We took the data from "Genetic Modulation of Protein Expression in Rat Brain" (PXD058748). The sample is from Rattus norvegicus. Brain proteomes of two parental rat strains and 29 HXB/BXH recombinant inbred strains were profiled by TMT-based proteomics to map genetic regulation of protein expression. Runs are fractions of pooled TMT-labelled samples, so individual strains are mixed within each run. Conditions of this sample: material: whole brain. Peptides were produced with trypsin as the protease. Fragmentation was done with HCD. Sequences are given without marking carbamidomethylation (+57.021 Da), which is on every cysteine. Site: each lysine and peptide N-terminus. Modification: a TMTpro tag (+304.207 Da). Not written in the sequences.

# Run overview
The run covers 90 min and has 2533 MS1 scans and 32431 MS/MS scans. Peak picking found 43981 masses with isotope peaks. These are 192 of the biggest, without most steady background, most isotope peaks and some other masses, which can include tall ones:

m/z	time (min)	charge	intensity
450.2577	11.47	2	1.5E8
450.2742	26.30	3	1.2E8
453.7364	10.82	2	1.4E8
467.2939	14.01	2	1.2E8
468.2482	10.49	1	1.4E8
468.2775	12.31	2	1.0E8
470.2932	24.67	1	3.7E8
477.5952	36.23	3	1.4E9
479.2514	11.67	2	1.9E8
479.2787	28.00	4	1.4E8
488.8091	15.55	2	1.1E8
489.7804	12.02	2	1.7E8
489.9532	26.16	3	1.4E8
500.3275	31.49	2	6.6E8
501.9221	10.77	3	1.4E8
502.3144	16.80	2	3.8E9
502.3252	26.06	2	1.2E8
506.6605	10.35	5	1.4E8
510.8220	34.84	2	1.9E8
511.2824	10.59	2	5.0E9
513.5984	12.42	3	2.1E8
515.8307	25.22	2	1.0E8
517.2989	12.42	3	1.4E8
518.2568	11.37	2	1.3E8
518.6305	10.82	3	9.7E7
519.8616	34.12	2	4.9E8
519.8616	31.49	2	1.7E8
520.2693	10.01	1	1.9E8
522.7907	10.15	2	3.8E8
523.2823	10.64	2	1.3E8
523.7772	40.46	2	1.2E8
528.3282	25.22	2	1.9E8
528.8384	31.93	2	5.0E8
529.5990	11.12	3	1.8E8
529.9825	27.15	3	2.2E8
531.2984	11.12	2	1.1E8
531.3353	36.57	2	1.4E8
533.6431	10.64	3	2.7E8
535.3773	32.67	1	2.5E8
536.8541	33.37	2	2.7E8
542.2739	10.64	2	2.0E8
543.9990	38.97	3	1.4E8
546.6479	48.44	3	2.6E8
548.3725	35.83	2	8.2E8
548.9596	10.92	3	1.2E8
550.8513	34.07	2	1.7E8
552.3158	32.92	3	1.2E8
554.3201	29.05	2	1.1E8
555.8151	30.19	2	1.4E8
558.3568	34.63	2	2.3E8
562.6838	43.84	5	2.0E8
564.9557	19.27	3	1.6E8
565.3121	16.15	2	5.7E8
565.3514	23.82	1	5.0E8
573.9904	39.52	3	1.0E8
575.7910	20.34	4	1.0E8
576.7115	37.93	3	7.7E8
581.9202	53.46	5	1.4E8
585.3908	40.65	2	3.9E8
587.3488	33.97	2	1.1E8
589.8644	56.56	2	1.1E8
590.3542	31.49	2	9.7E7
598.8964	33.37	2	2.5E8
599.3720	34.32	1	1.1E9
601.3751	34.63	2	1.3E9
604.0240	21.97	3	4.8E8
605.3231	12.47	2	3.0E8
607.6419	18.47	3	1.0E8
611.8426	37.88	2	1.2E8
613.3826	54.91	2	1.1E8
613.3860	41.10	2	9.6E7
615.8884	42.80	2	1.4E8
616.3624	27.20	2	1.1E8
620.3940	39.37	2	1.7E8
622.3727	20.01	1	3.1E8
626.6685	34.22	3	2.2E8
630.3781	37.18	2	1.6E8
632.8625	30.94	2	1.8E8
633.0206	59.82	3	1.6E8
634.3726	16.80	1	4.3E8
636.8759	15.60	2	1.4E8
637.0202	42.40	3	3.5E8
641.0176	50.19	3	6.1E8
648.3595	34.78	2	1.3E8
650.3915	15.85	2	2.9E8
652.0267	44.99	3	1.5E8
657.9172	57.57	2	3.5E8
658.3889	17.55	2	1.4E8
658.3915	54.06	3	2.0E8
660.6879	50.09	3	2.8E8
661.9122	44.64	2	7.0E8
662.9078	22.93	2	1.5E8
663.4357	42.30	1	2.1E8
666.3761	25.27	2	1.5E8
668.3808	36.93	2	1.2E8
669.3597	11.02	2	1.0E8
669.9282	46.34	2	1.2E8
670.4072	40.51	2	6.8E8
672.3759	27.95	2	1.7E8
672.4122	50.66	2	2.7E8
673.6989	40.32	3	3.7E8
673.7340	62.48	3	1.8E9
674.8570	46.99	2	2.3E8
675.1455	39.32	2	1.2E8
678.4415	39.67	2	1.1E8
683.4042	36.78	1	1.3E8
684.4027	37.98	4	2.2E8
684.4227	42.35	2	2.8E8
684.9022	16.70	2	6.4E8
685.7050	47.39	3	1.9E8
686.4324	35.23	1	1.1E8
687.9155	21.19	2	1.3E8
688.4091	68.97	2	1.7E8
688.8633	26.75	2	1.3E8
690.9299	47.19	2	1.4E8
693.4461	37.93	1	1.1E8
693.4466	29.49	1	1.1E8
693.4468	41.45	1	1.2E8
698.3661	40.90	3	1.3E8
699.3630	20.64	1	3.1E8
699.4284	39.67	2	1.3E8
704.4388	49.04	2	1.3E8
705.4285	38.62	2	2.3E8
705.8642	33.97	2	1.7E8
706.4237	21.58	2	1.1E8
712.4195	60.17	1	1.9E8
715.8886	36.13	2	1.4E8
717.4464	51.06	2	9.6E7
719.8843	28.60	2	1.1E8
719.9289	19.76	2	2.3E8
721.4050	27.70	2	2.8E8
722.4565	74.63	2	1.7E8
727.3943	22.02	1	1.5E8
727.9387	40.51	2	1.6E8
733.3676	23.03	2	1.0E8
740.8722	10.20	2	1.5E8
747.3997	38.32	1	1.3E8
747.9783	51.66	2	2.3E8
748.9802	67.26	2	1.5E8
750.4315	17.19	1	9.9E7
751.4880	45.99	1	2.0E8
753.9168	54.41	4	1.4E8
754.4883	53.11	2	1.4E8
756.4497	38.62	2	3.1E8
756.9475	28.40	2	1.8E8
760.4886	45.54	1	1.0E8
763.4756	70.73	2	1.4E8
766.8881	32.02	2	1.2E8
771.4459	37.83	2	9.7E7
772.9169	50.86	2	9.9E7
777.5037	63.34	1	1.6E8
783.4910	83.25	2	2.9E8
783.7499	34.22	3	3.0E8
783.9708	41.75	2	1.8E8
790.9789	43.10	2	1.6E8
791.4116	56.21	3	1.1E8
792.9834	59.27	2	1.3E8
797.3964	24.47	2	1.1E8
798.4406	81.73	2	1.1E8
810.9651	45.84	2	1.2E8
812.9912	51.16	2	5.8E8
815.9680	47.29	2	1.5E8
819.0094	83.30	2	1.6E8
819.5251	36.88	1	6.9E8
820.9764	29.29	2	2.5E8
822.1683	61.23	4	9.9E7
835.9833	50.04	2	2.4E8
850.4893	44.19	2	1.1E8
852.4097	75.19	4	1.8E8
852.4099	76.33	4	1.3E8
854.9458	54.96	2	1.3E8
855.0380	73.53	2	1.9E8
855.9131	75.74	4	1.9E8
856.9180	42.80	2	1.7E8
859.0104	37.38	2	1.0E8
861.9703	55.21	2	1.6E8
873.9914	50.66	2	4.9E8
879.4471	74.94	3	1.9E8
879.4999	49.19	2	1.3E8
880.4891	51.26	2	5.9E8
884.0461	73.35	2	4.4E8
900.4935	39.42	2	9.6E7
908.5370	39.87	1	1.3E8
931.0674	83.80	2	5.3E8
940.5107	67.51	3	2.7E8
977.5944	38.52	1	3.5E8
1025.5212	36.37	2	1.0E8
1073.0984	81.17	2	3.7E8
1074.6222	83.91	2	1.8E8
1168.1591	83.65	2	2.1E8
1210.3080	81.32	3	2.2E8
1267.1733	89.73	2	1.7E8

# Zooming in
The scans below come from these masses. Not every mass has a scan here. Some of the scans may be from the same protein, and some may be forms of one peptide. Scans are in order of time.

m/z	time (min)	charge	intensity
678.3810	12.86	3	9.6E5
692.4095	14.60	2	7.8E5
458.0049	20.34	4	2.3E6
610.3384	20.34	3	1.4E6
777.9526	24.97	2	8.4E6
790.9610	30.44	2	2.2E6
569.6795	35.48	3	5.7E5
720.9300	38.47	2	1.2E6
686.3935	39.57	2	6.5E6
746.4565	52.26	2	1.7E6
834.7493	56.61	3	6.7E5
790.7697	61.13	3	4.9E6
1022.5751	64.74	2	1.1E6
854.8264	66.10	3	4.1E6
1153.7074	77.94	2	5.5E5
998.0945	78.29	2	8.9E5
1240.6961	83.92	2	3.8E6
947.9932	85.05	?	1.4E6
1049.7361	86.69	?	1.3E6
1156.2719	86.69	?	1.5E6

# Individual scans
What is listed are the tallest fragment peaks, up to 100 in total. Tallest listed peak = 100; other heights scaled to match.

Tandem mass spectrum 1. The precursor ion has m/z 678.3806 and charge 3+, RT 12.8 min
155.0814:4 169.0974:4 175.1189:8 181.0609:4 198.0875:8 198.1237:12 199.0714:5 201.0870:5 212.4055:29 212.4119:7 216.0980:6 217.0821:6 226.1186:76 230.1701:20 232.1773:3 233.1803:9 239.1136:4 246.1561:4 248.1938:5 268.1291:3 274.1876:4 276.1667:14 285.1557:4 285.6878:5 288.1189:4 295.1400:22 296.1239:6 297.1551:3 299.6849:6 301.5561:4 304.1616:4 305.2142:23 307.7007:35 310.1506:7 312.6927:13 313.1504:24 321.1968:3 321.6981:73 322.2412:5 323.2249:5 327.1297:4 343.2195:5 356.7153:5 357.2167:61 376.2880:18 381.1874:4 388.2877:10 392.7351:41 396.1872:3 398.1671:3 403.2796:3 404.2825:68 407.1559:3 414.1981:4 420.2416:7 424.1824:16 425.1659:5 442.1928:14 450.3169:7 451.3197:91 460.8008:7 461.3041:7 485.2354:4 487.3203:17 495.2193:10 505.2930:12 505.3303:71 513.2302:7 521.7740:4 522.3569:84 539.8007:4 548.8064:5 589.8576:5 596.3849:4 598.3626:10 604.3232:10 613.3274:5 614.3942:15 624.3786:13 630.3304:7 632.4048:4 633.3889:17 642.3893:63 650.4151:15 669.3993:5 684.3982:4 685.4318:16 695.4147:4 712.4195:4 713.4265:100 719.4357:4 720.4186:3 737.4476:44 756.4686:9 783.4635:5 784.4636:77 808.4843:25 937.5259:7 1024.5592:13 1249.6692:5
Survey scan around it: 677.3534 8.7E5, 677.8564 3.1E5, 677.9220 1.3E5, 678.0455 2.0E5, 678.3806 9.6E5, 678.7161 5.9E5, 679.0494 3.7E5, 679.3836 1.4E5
Proposed peptides:
1) VTHAAPQSEASQAK 0.99
Source protein: Neuron navigator 3 (Nav3, A0A8I6ANV3)
Fragment matches: int AP 169.10; int QS-18 198.09; int PQ-28 198.12; int SE-18 199.07; int EA 201.09; int QS 216.10; int SE 217.08; int PQ 226.12; int TH 239.11; int SEA 288.12; int PQS-18 295.14; int APQ 297.16; intact tag 305.21; int THA 310.15; b3-18(2+) 312.69; int PQS 313.15; b3(2+) 321.70; b4(2+) 357.22; a1 376.29; int THAA 381.19; b5(2+) 392.74; b1 404.28; int PQSE 442.19; y1 451.32; b2-18 487.32; b7(2+) 505.29; b2 505.33; int PQSEA 513.23; y2 522.36; b8-18(2+) 539.80; b8(2+) 548.81; b9-18(2+) 604.32; b9(2+) 613.33; a3 614.39; b3-18 624.38; y3-18 632.40; y3-17 633.39; b3 642.39; y3 650.42; a4 685.43; b4-18 695.41; b4 713.43; y4-18 719.44; y4-17 720.42; y4 737.45; a5 756.47; b5 784.46; y5 808.48; y6 937.53; y7 1024.56; y9 1249.67

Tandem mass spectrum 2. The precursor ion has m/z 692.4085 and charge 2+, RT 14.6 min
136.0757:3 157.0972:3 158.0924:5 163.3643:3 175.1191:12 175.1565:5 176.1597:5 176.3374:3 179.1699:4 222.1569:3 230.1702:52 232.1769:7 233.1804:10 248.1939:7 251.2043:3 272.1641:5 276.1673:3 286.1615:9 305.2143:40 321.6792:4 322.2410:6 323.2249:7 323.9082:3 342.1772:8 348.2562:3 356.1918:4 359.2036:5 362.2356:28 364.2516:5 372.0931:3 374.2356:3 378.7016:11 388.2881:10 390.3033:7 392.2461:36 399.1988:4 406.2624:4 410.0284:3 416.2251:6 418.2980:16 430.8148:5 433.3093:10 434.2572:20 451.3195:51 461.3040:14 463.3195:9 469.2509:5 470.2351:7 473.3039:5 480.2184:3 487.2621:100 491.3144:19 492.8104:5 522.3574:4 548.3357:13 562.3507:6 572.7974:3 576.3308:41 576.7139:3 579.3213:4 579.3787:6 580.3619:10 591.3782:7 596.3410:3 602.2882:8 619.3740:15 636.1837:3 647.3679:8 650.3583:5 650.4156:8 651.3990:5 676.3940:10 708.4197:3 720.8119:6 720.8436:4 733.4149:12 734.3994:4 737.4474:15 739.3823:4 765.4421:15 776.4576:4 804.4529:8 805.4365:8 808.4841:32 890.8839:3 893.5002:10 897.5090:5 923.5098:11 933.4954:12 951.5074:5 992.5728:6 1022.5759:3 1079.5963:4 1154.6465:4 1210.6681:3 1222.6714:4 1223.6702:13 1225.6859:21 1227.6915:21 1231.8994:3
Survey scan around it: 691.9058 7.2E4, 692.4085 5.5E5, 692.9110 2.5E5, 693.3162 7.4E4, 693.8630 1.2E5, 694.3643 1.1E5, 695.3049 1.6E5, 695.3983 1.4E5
Proposed peptides:
1) SVGAGGAEK 0.99
Source protein: Ribosomal protein S6 kinase delta-1 (Rps6kc1, A0A0G2KB60)
Fragment matches: intact tag 305.21; a1 364.25; b1 392.25; y1-18 433.31; y1 451.32; a2 463.32; b2-18 473.30; b2 491.31; b3 548.34; y2-18 562.35; y2 580.36; a4 591.38; b4 619.37; y3 651.40; b5 676.39; y4 708.42; b6 733.41; y5 765.44; a7 776.46; b7 804.45; y7 893.50; b8 933.50; y8 992.57

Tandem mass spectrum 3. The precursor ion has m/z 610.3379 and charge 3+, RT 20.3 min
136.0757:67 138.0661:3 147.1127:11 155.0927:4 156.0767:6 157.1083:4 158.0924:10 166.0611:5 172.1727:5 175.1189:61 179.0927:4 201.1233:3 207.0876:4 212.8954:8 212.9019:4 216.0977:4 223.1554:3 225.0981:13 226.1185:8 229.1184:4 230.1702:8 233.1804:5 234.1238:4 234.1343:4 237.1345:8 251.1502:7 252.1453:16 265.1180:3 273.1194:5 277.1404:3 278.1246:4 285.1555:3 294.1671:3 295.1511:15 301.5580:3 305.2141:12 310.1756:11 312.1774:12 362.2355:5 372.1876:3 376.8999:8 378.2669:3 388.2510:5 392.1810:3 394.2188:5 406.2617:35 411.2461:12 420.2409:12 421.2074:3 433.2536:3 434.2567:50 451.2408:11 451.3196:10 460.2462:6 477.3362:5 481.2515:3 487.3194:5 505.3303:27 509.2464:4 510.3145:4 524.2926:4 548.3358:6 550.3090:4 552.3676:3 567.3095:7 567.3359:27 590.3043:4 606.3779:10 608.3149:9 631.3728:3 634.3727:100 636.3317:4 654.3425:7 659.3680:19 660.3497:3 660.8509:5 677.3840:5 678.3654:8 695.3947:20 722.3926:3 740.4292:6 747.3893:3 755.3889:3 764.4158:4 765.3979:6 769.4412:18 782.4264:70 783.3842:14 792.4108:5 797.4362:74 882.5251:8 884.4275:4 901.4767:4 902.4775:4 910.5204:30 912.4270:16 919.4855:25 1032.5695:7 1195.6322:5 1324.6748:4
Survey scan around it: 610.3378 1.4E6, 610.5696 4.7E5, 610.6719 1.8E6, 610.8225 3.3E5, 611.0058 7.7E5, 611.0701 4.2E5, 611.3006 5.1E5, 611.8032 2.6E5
Proposed peptides:
1) TVEYLHSQGVVHR 0.99
Source protein: Ribosomal protein S6 kinase alpha-1 (Rps6ka1, Q63531)
Fragment matches: Y immonium 136.08; y1-18 157.11; y1-17 158.09; y1 175.12; int VE-28 201.12; int HS-18 207.09; int SQ 216.10; int LH-28 223.16; int HS 225.10; int VE 229.12; int VH 237.13; int LH 251.15; int SQG 273.12; int QGV 285.16; y2-18 294.17; y2-17 295.15; intact tag 305.21; y2 312.18; int SQGV 372.19; a1 378.27; int VEY 392.18; y3-17 394.22; b1 406.26; y3 411.25; y8-18(2+) 451.24; y8(2+) 460.25; a2 477.34; b2-18 487.32; b2 505.33; y4 510.31; b6(2+) 524.29; y5-17 550.31; y5 567.34; a3 606.38; b3 634.37; b9(2+) 660.35; y6-17 678.37; y6 695.39; y7-18 764.42; y7-17 765.40; a4 769.44; y7 782.43; b4 797.44; a5 882.53; y8-18 901.48; y8-18 M+1 902.48; b5 910.52; y8 919.49; y9 1032.57; y10 1195.63; y11 1324.67

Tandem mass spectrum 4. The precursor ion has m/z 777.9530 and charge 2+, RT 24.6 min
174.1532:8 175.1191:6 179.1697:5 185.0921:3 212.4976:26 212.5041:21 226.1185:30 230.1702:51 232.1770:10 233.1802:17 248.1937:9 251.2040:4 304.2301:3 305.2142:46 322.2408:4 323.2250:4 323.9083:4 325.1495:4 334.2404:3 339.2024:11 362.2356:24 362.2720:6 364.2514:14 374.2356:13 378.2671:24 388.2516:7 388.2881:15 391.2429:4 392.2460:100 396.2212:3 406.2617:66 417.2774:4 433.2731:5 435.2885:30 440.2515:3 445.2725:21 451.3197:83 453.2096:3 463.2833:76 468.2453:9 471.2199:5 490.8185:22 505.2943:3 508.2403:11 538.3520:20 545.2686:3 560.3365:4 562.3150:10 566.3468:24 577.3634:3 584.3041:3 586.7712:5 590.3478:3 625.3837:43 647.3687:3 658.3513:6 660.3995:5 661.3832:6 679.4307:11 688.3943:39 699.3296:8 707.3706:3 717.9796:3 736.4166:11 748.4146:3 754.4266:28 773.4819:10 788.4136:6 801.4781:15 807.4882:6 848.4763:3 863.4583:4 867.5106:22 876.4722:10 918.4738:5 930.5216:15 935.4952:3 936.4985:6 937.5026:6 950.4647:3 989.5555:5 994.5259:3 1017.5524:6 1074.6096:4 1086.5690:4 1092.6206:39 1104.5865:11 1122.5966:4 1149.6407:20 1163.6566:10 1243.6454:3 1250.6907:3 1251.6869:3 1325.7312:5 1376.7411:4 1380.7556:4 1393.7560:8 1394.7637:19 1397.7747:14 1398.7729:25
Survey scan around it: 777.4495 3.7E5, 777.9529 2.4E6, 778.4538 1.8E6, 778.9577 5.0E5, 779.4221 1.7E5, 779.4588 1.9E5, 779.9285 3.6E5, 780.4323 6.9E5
Proposed peptides:
1) SAPQIESSK 0.99
Source protein: WAS/WASL-interacting protein family member 3 (Wipf3, Q9Z0G8)
Fragment matches: int PQ 226.12; intact tag 305.21; int PQI 339.20; a1 364.25; b1 392.25; a2 435.29; b2-18 445.27; y1 451.32; b2 463.28; int PQIE 468.25; y2 538.35; b3 560.34; y3 625.38; a4 660.40; b4 688.39; y4-18 736.42; y4 754.43; a5 773.48; b5 801.48; y5 867.51; b6 930.52; a7 989.56; b7 1017.55; y7-18 1074.61; b8-18 1086.57; y7 1092.62; b8 1104.59; y8 1163.66

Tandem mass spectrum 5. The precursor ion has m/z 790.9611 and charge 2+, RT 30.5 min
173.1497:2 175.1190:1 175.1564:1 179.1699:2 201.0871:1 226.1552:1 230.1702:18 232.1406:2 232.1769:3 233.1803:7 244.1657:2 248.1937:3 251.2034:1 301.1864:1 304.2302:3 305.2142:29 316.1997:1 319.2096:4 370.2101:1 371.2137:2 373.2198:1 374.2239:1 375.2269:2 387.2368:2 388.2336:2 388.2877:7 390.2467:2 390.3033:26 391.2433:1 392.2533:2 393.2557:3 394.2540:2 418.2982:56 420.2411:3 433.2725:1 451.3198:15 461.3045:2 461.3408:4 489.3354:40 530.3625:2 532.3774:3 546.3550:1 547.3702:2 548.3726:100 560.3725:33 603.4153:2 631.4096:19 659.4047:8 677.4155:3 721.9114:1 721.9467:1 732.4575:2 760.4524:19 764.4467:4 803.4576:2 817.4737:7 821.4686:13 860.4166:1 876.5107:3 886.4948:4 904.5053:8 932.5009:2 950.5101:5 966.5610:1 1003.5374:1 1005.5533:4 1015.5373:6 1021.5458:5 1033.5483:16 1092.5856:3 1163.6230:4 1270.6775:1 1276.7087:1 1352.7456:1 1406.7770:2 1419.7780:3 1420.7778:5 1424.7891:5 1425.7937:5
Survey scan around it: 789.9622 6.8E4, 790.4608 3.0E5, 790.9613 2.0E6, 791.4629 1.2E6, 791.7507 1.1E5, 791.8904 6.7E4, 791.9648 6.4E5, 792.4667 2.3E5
Proposed peptides:
1) LAAAEGSEPK 0.99
Source protein: Protein phosphatase inhibitor 2 (Ppp1r2, P50411)
Fragment matches: int AE 201.09; intact tag 305.21; a1 390.30; b1 418.30; y1 451.32; a2 461.34; b2 489.34; y2-18 530.36; a3 532.38; y2 548.37; b3 560.37; a4 603.42; b4 631.41; y3-18 659.40; y3 677.42; a5 732.46; b5 760.45; y4 764.45; y5-18 803.46; b6 817.47; y5 821.47; a7 876.51; b7-18 886.49; b7 904.51; y6-18 932.50; y6 950.51; y7-18 1003.54; a8 1005.55; b8-18 1015.54; y7 1021.55; b8 1033.55; y8 1092.59; y9 1163.62

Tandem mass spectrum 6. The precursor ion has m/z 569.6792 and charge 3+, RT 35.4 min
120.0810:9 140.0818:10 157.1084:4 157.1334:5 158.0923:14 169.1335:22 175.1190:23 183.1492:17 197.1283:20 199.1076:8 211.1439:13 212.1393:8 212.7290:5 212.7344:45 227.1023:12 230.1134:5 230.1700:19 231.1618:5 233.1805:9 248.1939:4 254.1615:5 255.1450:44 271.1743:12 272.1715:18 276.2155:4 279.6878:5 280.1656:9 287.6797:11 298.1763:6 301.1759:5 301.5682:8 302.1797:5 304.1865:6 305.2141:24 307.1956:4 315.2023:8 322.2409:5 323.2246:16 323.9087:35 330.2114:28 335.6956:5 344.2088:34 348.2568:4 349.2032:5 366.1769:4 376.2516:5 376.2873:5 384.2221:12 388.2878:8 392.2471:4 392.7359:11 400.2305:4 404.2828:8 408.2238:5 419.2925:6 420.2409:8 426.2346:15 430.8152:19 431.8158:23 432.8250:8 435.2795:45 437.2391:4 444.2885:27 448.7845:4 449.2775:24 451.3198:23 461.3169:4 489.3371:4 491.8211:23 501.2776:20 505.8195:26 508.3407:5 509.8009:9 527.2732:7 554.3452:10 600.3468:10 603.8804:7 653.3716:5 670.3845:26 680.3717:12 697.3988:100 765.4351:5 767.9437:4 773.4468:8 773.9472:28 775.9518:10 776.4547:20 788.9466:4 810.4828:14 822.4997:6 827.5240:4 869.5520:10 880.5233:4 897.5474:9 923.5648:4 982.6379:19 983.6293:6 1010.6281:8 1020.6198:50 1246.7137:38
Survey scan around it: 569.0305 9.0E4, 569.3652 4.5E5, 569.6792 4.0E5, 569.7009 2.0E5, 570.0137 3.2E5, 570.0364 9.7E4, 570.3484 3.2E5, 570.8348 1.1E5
Proposed peptides:
1) RPEPIIPVTQPR 0.99
Source protein: Symplekin scaffold protein (Sympk, A0A0G2K1E5)
Fragment matches: y1-18 157.11; y1-17 158.09; int PV-28 169.13; y1 175.12; int PI-28 183.15; int PV 197.13; int PE-28 199.11; int PI 211.14; int PE 227.10; int TQ 230.11; b1(2+) 231.16; y2-18 254.16; y2-17 255.15; b2-17(2+) 271.17; y2 272.17; b2(2+) 279.69; int PVT-18 280.17; int PVT 298.18; intact tag 305.21; b3-17(2+) 335.70; b3(2+) 344.21; y6(2+) 349.20; b4-17(2+) 384.22; b4(2+) 392.74; y3 400.23; int PVTQ 426.23; int PEPI 437.24; b5(2+) 449.28; b1 461.32; y4 501.28; b6(2+) 505.82; b7(2+) 554.35; y5 600.35; b8(2+) 603.88; b3-17 670.38; y6-17 680.37; y6 697.40; y7 810.48; a5 869.55; b5-17 880.52; b5 897.55; y8 923.56; a6 982.64; b6 1010.63; y9 1020.62; y11 1246.71

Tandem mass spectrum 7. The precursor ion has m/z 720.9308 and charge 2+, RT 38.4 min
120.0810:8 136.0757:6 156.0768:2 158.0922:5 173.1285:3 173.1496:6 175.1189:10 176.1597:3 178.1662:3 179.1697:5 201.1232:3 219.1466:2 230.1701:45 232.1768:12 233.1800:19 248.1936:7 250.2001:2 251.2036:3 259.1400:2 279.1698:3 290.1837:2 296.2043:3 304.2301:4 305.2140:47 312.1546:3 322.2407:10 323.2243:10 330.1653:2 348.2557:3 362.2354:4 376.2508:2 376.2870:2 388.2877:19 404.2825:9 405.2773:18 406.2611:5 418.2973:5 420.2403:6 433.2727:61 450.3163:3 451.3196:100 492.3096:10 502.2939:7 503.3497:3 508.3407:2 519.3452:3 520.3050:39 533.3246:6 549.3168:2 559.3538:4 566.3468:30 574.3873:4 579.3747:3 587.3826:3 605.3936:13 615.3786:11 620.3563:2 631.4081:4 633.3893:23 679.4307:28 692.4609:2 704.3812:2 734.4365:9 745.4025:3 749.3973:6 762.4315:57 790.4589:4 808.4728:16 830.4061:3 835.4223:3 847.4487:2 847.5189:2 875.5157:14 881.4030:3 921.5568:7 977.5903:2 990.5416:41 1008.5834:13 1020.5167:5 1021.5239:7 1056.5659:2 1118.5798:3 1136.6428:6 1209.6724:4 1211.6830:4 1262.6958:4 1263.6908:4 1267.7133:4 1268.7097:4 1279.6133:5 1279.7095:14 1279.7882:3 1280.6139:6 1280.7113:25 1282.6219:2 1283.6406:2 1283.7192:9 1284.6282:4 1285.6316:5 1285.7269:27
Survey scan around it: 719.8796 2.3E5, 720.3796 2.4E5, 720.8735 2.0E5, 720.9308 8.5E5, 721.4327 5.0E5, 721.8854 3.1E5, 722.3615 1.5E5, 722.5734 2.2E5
Proposed peptides:
1) AGSLELDK 0.99
Source protein: Kinesin family member 11 (Kif11, A0ABK0LIN8)
Fragment matches: int SL-28 173.13; int SL 201.12; intact tag 305.21; int SLE-18 312.15; int SLE 330.17; a1 348.26; b1 376.25; a2 405.28; b2 433.27; y1 451.32; a3 492.31; b3-18 502.29; b3 520.31; y2-17 549.32; y2 566.35; a4 605.39; b4-18 615.38; b4 633.39; y3 679.43; a5 734.44; b5 762.43; y4-18 790.46; y4 808.47; a6 847.52; b6 875.52; y5 921.56; b7 990.54; y6 1008.58

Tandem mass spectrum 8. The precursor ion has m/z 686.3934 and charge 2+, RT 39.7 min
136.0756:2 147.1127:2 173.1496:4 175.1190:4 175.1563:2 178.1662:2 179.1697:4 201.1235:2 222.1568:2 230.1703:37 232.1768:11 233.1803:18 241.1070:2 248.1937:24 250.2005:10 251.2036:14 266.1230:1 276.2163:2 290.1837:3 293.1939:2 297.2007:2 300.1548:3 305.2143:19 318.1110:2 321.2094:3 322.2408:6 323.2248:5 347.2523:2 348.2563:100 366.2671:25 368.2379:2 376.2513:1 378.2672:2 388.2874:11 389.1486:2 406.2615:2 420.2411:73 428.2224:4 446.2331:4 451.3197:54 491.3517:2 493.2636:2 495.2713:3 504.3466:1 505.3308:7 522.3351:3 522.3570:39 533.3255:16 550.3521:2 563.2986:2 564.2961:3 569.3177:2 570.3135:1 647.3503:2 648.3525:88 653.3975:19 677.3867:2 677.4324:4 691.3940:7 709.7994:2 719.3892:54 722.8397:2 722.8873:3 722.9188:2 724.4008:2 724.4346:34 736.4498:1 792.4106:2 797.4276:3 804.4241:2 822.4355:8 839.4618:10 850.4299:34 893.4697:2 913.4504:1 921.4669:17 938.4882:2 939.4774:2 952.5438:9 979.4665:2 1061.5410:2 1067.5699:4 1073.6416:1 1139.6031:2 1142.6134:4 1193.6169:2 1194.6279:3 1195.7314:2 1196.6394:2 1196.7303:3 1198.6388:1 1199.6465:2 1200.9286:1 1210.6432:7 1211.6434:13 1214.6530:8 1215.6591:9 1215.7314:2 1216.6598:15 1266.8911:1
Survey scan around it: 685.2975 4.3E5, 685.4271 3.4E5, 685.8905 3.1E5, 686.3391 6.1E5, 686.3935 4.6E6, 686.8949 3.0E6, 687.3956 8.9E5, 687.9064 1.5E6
Proposed peptides:
1) DLDAMAK 0.99
Source protein: Surfeit locus protein 1 (Surf1, Q9QXU2)
Fragment matches: int LDA 300.15; intact tag 305.21; int DAM 318.11; int DAMA 389.15; b1 420.24; y1 451.32; y2-18 504.35; a2 505.33; y2 522.36; b2 533.33; b3 648.35; y3 653.40; parent-18(2+) 677.39; a4 691.39; b4 719.39; y4 724.43; y5-17 822.44; y5 839.46; b5 850.43; a6 893.47; b6 921.47; y6 952.54

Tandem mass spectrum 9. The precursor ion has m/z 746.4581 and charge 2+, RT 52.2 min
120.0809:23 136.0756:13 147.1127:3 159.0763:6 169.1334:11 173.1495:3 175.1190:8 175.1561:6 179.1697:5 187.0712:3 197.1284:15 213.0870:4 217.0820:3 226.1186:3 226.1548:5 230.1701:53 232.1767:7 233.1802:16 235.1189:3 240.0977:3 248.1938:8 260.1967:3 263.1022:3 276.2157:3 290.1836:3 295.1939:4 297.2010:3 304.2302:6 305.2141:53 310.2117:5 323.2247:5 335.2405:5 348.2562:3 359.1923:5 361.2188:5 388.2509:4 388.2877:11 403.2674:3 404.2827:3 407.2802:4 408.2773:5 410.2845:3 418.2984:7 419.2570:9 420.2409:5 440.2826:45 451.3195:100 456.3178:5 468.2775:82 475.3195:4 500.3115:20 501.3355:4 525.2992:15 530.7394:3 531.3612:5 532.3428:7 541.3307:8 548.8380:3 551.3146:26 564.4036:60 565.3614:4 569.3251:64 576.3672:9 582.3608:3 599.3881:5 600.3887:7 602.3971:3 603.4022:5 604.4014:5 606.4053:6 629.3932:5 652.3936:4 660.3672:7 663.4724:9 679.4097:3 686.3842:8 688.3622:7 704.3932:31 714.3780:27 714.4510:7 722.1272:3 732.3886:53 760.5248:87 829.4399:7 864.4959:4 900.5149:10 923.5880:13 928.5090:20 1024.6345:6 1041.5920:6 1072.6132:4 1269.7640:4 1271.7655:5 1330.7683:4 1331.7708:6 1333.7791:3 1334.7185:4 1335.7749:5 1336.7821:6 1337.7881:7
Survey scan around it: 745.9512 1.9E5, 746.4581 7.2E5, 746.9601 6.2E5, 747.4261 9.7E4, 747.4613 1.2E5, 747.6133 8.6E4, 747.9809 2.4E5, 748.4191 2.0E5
Proposed peptides:
1) YTYPVLK 0.99
Source protein: A-type potassium channel modulatory protein KCNIP1 (Kcnip1, Q8R426)
Fragment matches: Y immonium 136.08; int PV-28 169.13; int PV 197.13; intact tag 305.21; int PVL 310.21; a1 440.28; y1 451.32; b1 468.28; a2 541.33; b2-18 551.31; y2 564.40; b2 569.33; y3 663.47; a3 704.39; b3-18 714.38; b3 732.39; y4 760.52; b4 829.44; a5 900.51; y5 923.59; b5 928.51; y6 1024.63; b6 1041.59

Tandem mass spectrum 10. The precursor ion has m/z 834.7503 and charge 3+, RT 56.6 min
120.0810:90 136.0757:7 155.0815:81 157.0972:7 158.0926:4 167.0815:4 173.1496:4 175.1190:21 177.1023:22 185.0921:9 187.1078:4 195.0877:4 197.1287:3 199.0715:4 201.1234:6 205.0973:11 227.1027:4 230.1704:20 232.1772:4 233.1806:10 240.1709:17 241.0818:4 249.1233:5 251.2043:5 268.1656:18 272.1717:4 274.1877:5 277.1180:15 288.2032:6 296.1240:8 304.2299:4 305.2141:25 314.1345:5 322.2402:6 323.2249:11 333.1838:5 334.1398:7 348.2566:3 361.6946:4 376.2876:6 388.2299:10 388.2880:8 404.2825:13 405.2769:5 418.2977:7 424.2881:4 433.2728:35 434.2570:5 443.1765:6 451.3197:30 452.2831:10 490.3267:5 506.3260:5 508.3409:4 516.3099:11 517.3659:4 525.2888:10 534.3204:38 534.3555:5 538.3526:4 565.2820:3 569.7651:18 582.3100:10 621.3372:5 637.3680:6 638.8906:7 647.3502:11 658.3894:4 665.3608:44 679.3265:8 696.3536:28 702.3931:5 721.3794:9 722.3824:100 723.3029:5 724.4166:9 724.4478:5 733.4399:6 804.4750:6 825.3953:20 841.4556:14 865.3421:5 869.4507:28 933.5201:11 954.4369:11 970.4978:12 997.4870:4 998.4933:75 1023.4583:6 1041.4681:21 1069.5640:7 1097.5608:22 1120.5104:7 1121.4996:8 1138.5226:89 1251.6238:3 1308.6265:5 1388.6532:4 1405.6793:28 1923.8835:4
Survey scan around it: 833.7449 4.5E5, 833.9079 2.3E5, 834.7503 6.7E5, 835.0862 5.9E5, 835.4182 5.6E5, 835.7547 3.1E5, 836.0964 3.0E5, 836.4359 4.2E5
Proposed peptides:
1) QTMGFEVPGLPSEENGHNVR 0.99
Source protein: HBS1-like protein (Hbs1l, Q6AXM7)
Fragment matches: F immonium 120.08; int PG 155.08; int PS-28 157.10; y1-17 158.09; int PS-18 167.08; y1 175.12; int GF-28 177.10; int PS 185.09; int GH 195.09; int VP 197.13; int GF 205.10; int FE-28 249.12; int PGL 268.17; y2 274.19; int FE 277.12; int PSE-18 296.12; intact tag 305.21; int PSE 314.13; int GFE 334.14; y3 388.23; a1 405.28; b1 433.27; int PSEE 443.18; a2 506.33; b2-18 516.31; y4 525.29; b2 534.32; y5-17 565.28; y10(2+) 569.77; y5 582.31; a3 637.37; b3-18 647.35; b3 665.36; y6-17 679.33; y6 696.35; b4 722.38; y7 825.40; a5 841.46; b5 869.45; y8 954.44; a6 970.50; b6 998.49; y9-18 1023.46; y9 1041.47; a7 1069.56; b7 1097.56; y10-18 1120.51; y10-17 1121.50; y10 1138.52; parent(2+) 1251.62; y12 1308.63; y13-17 1388.65; y13 1405.68

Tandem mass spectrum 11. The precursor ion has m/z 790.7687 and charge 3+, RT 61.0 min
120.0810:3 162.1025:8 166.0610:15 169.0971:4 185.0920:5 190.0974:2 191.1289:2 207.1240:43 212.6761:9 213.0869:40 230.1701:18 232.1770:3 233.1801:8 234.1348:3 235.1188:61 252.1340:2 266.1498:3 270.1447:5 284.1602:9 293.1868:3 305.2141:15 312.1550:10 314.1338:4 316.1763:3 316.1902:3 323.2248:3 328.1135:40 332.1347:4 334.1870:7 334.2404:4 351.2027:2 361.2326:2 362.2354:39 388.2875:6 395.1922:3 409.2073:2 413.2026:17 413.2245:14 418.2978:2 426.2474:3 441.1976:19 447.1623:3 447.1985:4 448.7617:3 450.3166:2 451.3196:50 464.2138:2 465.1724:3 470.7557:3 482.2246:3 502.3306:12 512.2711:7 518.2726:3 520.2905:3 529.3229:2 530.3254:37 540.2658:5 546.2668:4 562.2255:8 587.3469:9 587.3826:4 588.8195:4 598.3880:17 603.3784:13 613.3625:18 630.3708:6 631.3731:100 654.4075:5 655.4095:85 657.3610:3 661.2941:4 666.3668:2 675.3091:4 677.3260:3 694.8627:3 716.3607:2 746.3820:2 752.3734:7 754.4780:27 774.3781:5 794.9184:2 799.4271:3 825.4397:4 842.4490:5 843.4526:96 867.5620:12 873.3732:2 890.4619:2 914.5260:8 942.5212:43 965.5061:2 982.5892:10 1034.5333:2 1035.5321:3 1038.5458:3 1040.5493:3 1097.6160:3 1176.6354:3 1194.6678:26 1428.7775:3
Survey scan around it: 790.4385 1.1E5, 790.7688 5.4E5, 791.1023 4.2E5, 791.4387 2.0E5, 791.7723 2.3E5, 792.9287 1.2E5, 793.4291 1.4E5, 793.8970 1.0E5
Proposed peptides:
1) GPATPDVPHPDDLVGFK 0.99
Source protein: SKI2 subunit of superkiller complex (Skic2, A0ABK0KVJ4)
Fragment matches: F immonium 120.08; int PA 169.10; int PD-28 185.09; int PH-28 207.12; int PD 213.09; int PH 235.12; int PAT-18 252.13; int PAT 270.14; intact tag 305.21; int PDV 312.16; int TPD 314.13; int PDD 328.11; int VPH 334.19; a1 334.24; b1 362.24; int PDVP 409.21; int TPDV 413.20; int PDDL 441.20; int PHPD 447.20; y1 451.32; int HPDD 465.17; int PATPD 482.22; a3 502.33; b3 530.33; int PDDLV 540.27; int PDVPH 546.27; int PHPDD 562.23; b9(2+) 588.82; y2 598.39; a4 603.38; b4-18 613.36; b4 631.37; y3 655.41; y9-18(2+) 657.36; y9(2+) 666.37; int PHPDDL 675.31; b11(2+) 694.86; b12(2+) 752.37; y4 754.48; b6-18 825.44; b6 843.45; y5 867.56; a7 914.53; b7 942.52; y6 982.59; y7 1097.62; b9 1176.64; y8 1194.67; y10 1428.78

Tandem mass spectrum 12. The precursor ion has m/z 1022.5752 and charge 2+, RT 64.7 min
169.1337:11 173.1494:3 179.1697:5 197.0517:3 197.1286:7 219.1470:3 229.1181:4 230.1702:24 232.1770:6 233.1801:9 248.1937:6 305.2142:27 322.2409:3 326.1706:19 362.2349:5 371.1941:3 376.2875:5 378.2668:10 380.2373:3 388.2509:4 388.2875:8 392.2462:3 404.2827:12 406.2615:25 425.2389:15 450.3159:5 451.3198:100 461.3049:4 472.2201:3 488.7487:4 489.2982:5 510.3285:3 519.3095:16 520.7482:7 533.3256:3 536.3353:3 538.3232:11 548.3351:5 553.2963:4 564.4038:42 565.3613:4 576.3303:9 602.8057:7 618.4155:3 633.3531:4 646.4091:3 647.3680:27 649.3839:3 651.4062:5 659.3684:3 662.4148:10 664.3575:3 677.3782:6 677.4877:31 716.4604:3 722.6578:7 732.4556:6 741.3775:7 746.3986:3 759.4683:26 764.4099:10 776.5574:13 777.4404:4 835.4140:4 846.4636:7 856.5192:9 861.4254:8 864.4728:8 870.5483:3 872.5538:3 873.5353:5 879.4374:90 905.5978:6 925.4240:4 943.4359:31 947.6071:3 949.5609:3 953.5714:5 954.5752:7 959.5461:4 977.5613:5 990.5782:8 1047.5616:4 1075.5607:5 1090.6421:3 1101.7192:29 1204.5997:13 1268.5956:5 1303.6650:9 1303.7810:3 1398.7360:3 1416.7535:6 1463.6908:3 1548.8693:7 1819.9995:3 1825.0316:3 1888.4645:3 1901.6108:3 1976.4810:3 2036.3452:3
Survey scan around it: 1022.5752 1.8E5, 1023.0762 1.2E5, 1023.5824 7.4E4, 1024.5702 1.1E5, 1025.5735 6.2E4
Proposed peptides:
1) TM[Oxidation]STSDPVEVLIK 0.99
Source protein: Protein LYRIC (Mtdh, Q9Z1W6)
Fragment matches: intact tag 305.21; int PVE 326.17; a1 378.27; b1 406.26; int PVEV 425.24; y1 451.32; b2-64 489.30; int PVEVL 538.32; b2 553.30; y2 564.40; b3-64 576.33; int PVEVLI 651.41; b4-64 677.38; y3 677.49; b4 741.38; b5-64 764.41; y4 776.56; b6-64 879.44; y5 905.60; b6-18 925.42; b6 943.44; parent-64(2+) 990.58; b8-64 1075.56; y7 1101.72; b9-64 1204.60; b9 1268.60; b10-64 1303.67; y9 1303.78; b11-64 1416.75

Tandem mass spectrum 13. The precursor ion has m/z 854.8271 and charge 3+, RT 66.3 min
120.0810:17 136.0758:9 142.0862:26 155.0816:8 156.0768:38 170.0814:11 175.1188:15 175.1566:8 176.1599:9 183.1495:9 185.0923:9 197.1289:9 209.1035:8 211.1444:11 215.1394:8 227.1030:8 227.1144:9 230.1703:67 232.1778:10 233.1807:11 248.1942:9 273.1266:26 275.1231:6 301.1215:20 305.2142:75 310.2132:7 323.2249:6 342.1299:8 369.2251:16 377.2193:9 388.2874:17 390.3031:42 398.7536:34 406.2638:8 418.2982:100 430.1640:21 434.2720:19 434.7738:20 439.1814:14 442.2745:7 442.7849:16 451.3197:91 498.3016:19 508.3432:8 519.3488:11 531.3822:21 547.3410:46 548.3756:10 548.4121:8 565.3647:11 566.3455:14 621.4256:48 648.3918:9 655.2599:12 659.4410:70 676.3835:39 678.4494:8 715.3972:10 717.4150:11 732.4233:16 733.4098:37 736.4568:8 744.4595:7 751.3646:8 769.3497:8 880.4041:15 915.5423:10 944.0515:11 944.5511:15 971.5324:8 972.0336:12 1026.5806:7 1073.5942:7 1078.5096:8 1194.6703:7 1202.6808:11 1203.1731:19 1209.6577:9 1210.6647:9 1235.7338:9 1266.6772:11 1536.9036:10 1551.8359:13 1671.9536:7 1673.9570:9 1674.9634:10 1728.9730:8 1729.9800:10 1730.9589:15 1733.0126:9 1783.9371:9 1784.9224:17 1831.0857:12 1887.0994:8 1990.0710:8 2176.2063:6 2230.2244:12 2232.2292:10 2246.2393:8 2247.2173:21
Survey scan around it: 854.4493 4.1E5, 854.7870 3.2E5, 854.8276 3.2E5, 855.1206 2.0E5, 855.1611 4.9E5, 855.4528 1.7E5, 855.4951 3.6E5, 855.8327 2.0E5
Proposed peptides:
1) LEEGPPVTTVLTREDGLK 0.99
Source protein: Pyruvate dehydrogenase E1 component subunit alpha, somatic form, mitochondrial (Pdha1, P26284)
Fragment matches: intact tag 305.21; a1 390.30; b1 418.30; y1 451.32; a2 519.35; b2 547.34; y3 621.43; a3 648.39; b3 676.38; b4-18 715.40; b4 733.41; y4 736.46; y14(2+) 915.54; y15(2+) 944.05; y15(2+) M+1 944.55; b15(2+) 971.53; b15(2+) M+1 972.03; b7 1026.58; b9-18 1210.66; y8 1235.73; y11 1536.90; y13 1733.01; y15 1887.10

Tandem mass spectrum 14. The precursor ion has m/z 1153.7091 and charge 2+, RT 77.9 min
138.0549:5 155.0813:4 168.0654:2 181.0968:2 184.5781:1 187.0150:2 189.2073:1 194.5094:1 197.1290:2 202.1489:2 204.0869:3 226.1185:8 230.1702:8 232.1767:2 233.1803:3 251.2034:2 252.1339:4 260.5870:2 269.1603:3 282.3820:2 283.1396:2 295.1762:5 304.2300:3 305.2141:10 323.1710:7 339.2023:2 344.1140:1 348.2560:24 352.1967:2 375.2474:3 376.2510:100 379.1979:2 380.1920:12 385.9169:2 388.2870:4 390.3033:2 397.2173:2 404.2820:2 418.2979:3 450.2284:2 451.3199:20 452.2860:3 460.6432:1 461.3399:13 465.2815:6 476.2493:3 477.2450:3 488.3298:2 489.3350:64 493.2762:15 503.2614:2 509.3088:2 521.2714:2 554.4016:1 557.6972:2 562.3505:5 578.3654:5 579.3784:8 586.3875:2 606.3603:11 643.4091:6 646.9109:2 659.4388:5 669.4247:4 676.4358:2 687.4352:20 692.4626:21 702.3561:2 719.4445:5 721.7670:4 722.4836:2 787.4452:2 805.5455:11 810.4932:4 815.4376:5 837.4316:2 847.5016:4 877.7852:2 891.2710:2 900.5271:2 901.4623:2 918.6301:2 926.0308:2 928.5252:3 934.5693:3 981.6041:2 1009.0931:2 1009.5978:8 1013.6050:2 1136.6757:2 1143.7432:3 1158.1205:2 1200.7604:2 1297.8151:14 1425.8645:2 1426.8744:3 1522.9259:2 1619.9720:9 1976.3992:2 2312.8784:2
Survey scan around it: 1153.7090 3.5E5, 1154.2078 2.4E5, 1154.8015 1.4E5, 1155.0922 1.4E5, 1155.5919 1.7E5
Proposed peptides:
1) ALPTPPGAPGPQIILQK 0.99
Source protein: WAS/WASL-interacting protein family member 3 (Wipf3, Q9Z0G8)
Fragment matches: int PG 155.08; int PQ 226.12; int PPG 252.13; int GPQ 283.14; intact tag 305.21; int PPGA 323.17; int PQI 339.20; a1 348.26; b1 376.25; int PGPQ 380.19; y1 451.32; int PQII 452.29; a2 461.34; int PPGAPG 477.25; b2 489.34; int PGPQI 493.28; int PTPPGA 521.27; y2-17 562.35; y2 579.38; b3 586.39; int PGPQII 606.36; a4 659.44; b4-18 669.42; b4 687.44; y3 692.46; y4 805.55; y13(2+) 810.49; y5 918.63; a8 981.60; b8 1009.60; y7 1143.74; y8 1200.76; y9 1297.82; y11 1425.86; y11 M+1 1426.87; y12 1522.93; y13 1619.97

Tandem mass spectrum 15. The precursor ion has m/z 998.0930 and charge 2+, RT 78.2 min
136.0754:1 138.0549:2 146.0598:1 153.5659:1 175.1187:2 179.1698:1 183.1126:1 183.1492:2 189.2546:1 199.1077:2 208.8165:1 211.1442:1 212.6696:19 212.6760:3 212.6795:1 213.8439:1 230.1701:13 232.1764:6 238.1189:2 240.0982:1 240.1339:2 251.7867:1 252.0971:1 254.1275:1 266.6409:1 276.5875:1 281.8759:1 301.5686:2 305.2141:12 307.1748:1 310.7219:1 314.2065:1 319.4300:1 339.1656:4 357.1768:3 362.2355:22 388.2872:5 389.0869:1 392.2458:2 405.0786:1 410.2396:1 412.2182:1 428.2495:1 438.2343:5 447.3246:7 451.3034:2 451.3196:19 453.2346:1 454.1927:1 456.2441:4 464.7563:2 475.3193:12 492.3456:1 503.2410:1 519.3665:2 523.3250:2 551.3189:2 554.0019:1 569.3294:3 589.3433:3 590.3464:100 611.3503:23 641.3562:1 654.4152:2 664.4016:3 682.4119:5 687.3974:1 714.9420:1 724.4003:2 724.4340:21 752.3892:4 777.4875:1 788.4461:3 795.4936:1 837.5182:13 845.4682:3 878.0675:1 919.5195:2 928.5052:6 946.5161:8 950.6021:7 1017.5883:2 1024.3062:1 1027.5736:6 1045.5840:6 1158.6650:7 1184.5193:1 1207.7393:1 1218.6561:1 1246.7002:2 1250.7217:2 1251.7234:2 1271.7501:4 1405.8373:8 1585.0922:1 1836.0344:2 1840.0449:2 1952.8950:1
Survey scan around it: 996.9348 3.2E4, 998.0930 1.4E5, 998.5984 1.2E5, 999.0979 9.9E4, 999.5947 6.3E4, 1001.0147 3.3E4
Proposed peptides:
1) GLDPTGTVILLCK 0.99
Source protein: SKI2 subunit of superkiller complex (Skic2, A0ABK0KVJ4)
Fragment matches: int PT 199.11; intact tag 305.21; int TVI 314.21; int PTGT 357.18; b1 362.24; a2 447.32; y1 451.32; int PTGTV 456.24; b2 475.32; int PTGTVI 569.33; b3 590.35; y2 611.35; b4 687.40; y3 724.43; b5 788.45; y4 837.52; b6 845.47; b7-18 928.51; b7 946.52; y5 950.60; a8 1017.59; b8-18 1027.57; b8 1045.58; b9 1158.67; y8 1207.74; b10 1271.75; y10 1405.84

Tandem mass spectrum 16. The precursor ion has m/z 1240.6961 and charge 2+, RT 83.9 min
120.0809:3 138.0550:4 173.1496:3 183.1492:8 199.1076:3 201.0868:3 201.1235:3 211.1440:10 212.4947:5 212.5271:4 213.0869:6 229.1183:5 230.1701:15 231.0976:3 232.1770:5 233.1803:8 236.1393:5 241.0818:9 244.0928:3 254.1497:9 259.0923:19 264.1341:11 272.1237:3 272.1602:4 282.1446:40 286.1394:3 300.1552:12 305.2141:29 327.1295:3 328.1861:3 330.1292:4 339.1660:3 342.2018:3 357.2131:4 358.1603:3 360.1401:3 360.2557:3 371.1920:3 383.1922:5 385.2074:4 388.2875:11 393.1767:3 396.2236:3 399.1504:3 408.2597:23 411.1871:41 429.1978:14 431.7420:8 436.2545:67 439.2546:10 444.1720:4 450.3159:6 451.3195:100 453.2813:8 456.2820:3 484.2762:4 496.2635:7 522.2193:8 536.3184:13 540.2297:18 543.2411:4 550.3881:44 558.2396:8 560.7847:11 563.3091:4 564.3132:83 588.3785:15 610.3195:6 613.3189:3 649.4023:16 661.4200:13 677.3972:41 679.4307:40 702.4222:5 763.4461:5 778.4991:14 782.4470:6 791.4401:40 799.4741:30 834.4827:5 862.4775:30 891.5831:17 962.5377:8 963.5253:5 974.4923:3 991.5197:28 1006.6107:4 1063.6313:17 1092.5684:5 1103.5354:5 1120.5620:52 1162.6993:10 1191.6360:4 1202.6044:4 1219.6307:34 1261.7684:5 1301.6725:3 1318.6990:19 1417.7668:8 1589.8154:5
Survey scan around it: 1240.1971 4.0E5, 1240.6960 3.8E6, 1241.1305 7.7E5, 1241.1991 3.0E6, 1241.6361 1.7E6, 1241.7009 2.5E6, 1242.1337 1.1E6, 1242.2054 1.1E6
Proposed peptides:
1) MQINAEEVVVGDLVEVK 0.99
Source protein: Sodium/potassium-transporting ATPase subunit alpha-2 (Atp1a2, P06686)
Fragment matches: int AE 201.09; int EV-28 201.12; int EV 229.12; int EE-28 231.10; int EE-18 241.08; int EE 259.09; int VGD 272.12; int GDL 286.14; intact tag 305.21; int EVV 328.19; int AEE 330.13; int LVE 342.20; int EEV 358.16; int VVGD 371.19; int VGDL 385.21; a1 408.26; int AEEV 429.20; b1 436.25; int NAEE 444.17; y1 451.32; a2 536.32; y2 550.39; b2 564.31; a3 649.40; y3-18 661.42; b3 677.40; y3 679.43; a4 763.45; y4 778.50; b4 791.44; a5 834.48; b5 862.48; y5 891.58; a6 963.53; b6-17 974.49; b6 991.52; y6 1006.61; y7 1063.63; a7 1092.57; b7-17 1103.54; b7 1120.56; y8 1162.70; a8 1191.64; b8-17 1202.60; b8 1219.63; y9 1261.77; b9-17 1301.67; b9 1318.70; b10 1417.77; b12 1589.82

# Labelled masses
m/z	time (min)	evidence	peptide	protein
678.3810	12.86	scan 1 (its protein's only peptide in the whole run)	VTHAAPQSEASQAK	Nav3 (rests on one peptide)
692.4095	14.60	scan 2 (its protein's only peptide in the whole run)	SVGAGGAEK	Rps6kc1 (rests on one peptide)
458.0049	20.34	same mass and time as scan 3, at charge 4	TVEYLHSQGVVHR	Rps6ka1
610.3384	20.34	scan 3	TVEYLHSQGVVHR	Rps6ka1
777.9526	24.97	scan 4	SAPQIESSK	Wipf3
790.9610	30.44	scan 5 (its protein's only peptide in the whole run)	LAAAEGSEPK	Ppp1r2 (rests on one peptide)
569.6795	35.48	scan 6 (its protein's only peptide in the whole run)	RPEPIIPVTQPR	Sympk (rests on one peptide)
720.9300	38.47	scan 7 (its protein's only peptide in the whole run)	AGSLELDK	Kif11 (rests on one peptide)
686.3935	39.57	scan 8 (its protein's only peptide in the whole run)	DLDAMAK	Surf1 (rests on one peptide)
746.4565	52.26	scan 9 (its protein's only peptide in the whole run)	YTYPVLK	Kcnip1 (rests on one peptide)
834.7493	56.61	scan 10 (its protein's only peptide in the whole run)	QTMGFEVPGLPSEENGHNVR	Hbs1l (rests on one peptide)
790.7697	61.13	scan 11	GPATPDVPHPDDLVGFK	Skic2
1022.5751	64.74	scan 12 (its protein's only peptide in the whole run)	TM[Oxidation]STSDPVEVLIK	Mtdh (rests on one peptide)
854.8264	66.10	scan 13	LEEGPPVTTVLTREDGLK	Pdha1
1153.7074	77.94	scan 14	ALPTPPGAPGPQIILQK	Wipf3
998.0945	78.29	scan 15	GLDPTGTVILLCK	Skic2
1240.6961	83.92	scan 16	MQINAEEVVVGDLVEVK	Atp1a2
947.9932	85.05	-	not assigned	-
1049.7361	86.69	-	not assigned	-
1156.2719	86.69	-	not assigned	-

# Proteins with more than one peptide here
- Scans 4 and 14: 2 peptides of WAS/WASL-interacting protein family member 3 (Wipf3, Q9Z0G8). These scans cover residues 69-77 and 356-372 of its 485 residues.
- Scans 11 and 15: 2 peptides of SKI2 subunit of superkiller complex (Skic2, A0ABK0KVJ4). These scans cover residues 705-717 and 887-903 of its 1244 residues.